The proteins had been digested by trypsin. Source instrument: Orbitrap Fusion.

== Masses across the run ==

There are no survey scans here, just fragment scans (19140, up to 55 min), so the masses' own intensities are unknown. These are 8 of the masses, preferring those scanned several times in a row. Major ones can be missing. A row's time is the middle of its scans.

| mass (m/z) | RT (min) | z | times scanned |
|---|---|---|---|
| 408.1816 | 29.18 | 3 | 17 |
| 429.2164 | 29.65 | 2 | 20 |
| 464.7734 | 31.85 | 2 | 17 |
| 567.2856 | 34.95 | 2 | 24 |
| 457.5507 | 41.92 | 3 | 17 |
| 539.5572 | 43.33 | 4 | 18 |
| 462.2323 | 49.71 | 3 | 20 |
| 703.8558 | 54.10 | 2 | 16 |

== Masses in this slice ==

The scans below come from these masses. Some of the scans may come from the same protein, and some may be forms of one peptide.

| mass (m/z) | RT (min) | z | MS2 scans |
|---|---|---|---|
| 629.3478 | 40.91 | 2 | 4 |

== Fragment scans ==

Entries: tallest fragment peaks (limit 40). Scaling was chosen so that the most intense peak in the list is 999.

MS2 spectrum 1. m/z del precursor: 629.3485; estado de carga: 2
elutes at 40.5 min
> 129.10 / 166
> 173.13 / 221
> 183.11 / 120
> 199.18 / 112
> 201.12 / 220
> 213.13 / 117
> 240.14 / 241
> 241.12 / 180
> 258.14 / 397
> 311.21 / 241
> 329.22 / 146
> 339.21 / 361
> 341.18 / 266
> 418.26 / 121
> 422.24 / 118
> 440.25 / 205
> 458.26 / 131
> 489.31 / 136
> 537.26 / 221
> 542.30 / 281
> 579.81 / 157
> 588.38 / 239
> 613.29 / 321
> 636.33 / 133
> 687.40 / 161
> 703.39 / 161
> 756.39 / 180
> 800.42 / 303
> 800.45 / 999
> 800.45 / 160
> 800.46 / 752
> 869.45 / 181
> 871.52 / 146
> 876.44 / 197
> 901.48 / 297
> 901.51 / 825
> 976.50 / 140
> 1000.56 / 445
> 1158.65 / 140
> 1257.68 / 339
Suggested sequence: VGTVTPDVATAVK
Conf.: 0.99
Marked peaks: 418.26 (y4), 489.31 (y5), 588.38 (y6), 703.39 (y7), 800.45 (y8), 901.51 (y9), 1000.56 (y10), 1158.65 (y12), 258.14 (b3), 458.26 (b5), 542.30 (y11-H2O++), 339.21 (b4-H2O), 440.25 (b5-H2O), 129.10 (a2)

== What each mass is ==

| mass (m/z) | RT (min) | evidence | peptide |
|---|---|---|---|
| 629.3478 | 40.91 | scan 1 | VGTVTPDVATAVK |